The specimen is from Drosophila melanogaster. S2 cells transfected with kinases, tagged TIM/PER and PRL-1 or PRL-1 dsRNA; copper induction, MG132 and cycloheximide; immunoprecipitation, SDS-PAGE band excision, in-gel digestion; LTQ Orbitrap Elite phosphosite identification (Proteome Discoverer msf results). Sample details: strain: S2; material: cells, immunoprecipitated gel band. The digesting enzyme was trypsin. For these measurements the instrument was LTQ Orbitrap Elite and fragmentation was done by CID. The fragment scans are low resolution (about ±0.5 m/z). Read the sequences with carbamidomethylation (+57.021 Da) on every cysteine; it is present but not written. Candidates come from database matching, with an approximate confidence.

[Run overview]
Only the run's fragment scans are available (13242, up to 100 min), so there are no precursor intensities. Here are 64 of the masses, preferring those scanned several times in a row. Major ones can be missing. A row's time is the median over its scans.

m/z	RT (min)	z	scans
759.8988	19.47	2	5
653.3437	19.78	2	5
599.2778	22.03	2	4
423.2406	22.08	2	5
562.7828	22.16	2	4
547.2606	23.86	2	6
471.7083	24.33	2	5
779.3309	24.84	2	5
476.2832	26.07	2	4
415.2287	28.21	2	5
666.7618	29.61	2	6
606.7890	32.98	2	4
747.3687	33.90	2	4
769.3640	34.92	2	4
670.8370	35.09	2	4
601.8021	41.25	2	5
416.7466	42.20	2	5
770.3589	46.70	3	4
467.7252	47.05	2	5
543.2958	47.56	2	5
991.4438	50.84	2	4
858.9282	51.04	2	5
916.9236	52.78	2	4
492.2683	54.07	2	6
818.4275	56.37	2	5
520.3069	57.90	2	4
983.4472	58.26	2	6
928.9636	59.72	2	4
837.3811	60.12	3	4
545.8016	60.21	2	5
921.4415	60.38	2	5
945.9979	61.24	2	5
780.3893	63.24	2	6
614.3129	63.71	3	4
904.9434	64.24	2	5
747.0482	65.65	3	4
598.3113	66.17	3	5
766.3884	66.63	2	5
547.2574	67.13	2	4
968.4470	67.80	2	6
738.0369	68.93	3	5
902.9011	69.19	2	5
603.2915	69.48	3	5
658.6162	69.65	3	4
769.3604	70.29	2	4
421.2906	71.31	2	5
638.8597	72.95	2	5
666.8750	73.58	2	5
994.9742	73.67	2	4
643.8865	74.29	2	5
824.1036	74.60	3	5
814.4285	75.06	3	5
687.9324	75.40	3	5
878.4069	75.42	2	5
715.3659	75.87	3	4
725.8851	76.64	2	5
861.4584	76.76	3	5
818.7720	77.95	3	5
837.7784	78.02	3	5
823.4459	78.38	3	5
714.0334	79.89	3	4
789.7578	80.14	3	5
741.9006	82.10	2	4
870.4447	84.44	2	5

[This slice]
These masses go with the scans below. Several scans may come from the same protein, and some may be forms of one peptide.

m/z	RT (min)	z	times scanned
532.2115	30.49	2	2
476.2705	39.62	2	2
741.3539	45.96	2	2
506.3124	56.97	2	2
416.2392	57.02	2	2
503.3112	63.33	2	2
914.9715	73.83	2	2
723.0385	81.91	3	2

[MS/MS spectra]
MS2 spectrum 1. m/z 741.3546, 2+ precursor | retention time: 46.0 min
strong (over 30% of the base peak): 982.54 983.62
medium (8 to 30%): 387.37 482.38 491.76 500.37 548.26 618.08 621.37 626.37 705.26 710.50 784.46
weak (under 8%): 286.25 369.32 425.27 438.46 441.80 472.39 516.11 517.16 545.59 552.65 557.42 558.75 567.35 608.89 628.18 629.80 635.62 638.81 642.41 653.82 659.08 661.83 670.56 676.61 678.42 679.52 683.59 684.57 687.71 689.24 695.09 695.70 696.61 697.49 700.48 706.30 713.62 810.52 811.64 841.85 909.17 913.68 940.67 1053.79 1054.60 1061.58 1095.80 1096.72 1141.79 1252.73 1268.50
Assignments: 621.37: y6 | 784.46: y7 +Y | 982.54: y9 +PT | 491.76: y9^2 | 548.26: y10^2 +I | 387.37: b4 | 500.37: b5 +I | 369.32: b4-H2O | 482.38: b5-H2O | 472.39: a5 | 983.62: y9 iso1
Top hit: TLGDIPTYGM(+15.99)AGNR
Confidence: 90%

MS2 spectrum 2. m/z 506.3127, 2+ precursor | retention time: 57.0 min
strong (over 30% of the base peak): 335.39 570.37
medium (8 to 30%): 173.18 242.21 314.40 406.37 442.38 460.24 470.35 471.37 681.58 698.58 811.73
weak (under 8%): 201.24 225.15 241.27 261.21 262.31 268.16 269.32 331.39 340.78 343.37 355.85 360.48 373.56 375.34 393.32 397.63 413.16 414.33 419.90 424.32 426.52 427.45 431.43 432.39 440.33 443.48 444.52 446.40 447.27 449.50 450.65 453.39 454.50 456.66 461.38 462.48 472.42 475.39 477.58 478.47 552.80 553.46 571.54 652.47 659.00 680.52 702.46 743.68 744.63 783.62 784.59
Assignments: -
Top hit: no reliable match

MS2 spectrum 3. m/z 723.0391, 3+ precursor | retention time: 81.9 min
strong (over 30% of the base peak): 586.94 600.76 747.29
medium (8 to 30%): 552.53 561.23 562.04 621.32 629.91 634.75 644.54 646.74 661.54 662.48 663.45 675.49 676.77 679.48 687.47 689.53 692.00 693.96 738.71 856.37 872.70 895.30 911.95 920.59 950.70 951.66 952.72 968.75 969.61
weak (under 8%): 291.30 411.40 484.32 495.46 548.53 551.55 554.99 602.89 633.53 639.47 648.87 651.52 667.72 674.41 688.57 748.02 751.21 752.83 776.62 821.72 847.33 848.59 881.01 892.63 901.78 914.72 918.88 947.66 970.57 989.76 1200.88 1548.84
Assignments: -
Top hit: unknown

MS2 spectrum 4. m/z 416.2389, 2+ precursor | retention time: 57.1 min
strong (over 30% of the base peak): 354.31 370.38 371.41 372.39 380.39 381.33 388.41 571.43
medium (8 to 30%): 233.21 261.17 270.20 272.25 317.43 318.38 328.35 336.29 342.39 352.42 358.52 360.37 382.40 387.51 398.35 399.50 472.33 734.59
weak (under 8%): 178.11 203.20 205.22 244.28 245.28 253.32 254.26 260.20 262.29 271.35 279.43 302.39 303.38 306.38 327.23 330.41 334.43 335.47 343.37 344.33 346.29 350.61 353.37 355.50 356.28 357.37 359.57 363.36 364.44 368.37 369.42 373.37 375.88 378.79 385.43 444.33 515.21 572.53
Assignments: -
Top hit: no reliable match

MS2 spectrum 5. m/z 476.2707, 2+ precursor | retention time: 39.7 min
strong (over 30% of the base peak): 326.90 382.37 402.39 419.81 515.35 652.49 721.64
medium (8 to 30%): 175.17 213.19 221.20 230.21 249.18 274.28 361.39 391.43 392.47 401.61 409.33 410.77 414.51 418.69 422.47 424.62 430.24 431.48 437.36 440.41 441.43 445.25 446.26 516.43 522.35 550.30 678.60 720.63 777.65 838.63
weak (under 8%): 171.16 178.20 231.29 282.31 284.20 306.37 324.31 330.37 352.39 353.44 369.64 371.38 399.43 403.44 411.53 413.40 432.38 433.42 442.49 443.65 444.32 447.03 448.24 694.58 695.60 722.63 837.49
Assignments: -
Top hit: no peptide assigned

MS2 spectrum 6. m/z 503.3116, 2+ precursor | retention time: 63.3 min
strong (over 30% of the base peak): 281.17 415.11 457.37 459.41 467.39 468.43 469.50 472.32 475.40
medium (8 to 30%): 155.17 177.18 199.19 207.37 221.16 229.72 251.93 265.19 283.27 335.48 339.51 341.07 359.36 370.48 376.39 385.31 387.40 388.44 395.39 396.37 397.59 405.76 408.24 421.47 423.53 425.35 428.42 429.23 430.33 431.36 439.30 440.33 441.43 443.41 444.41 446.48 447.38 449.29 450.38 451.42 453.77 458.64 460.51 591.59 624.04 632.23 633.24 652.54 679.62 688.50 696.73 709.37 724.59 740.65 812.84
Assignments: -
Top hit: not identified

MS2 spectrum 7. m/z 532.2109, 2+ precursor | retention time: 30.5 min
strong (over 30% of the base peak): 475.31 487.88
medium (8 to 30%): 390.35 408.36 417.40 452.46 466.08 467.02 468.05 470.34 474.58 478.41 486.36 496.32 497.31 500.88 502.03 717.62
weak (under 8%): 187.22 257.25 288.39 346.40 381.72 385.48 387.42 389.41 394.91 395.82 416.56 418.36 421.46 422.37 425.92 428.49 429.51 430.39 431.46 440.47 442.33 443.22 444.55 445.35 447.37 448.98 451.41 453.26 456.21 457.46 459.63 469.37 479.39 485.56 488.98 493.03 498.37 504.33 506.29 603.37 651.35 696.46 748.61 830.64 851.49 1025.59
Assignments: -
Top hit: unknown

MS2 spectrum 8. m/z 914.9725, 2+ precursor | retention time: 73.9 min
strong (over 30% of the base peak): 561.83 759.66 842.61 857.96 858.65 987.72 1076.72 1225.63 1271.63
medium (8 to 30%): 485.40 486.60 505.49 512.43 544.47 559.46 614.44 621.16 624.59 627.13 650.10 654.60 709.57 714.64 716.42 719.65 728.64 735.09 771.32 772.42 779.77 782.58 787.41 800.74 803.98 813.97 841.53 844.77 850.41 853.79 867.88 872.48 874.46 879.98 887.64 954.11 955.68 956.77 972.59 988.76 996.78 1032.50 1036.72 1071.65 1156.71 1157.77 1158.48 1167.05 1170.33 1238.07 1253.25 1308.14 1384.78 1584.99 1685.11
Assignments: 559.46: y5 | 759.66: y7 +SI | 987.72: y9 +LD | 800.74: y14^2 | 857.96: y15^2 +N | 614.44: b5 | 842.61: b7 +LD | 955.68: b8 +L | 1157.77: b10 +DS | 654.60: y6-H2O | 709.57: b6-H2O | 956.77: b8 iso1 | 988.76: y9 iso1
Top hit: DNNRNLDLDSIIAEVK
Confidence: 99%

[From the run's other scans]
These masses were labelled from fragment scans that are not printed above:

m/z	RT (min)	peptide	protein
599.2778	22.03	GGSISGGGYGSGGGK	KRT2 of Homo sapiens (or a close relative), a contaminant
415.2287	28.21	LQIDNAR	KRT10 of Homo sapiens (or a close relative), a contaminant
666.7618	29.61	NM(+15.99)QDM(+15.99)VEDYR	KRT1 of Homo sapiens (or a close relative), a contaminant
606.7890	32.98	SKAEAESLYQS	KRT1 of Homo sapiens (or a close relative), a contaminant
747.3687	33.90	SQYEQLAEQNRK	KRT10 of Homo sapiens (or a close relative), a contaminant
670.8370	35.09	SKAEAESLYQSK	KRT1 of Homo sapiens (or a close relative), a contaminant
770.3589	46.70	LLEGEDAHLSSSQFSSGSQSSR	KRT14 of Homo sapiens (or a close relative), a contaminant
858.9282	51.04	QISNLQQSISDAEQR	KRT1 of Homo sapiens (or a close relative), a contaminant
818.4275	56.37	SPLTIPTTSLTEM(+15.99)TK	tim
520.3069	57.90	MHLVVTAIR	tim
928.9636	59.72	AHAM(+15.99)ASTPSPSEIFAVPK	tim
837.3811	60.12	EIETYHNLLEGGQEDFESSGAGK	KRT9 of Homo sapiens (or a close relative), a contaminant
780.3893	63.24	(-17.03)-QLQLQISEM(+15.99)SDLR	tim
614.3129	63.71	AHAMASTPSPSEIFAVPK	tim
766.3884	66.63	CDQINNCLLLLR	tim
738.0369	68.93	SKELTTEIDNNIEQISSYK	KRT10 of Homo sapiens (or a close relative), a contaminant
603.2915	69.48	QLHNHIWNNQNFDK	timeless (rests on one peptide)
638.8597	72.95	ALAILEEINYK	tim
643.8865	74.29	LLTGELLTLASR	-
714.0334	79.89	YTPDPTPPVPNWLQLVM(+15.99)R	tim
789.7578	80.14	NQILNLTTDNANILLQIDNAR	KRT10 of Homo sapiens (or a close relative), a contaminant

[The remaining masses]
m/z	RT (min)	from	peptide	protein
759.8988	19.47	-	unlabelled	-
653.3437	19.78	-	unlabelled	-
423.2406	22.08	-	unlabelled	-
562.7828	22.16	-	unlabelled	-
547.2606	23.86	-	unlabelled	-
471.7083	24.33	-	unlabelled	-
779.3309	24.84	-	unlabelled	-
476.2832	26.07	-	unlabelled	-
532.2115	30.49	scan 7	unlabelled	-
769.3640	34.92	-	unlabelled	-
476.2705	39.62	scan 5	unlabelled	-
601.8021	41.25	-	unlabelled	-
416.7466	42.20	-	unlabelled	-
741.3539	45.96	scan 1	TLGDIPTYGM(+15.99)AGNR	LD23187p (Q95TU2)
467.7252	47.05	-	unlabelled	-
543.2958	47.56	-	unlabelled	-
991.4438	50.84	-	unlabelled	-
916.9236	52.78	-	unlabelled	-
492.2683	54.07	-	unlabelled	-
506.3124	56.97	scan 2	unlabelled	-
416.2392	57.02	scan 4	unlabelled	-
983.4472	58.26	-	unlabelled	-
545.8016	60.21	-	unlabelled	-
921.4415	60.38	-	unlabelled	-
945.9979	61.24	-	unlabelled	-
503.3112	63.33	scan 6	unlabelled	-
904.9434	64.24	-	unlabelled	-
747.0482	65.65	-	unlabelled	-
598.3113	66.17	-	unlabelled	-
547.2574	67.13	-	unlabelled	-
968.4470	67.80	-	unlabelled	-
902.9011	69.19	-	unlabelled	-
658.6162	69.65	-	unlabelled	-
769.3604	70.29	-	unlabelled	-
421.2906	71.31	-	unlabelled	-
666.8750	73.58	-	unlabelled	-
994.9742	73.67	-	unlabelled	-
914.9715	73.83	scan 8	DNNRNLDLDSIIAEVK	KRT5 of Homo sapiens (or a close relative), a contaminant
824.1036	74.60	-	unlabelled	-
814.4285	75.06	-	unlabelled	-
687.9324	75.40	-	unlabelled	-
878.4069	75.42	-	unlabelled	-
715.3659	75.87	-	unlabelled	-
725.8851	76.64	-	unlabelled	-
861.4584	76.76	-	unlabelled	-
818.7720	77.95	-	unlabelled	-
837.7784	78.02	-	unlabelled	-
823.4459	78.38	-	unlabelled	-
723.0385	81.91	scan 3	unlabelled	-
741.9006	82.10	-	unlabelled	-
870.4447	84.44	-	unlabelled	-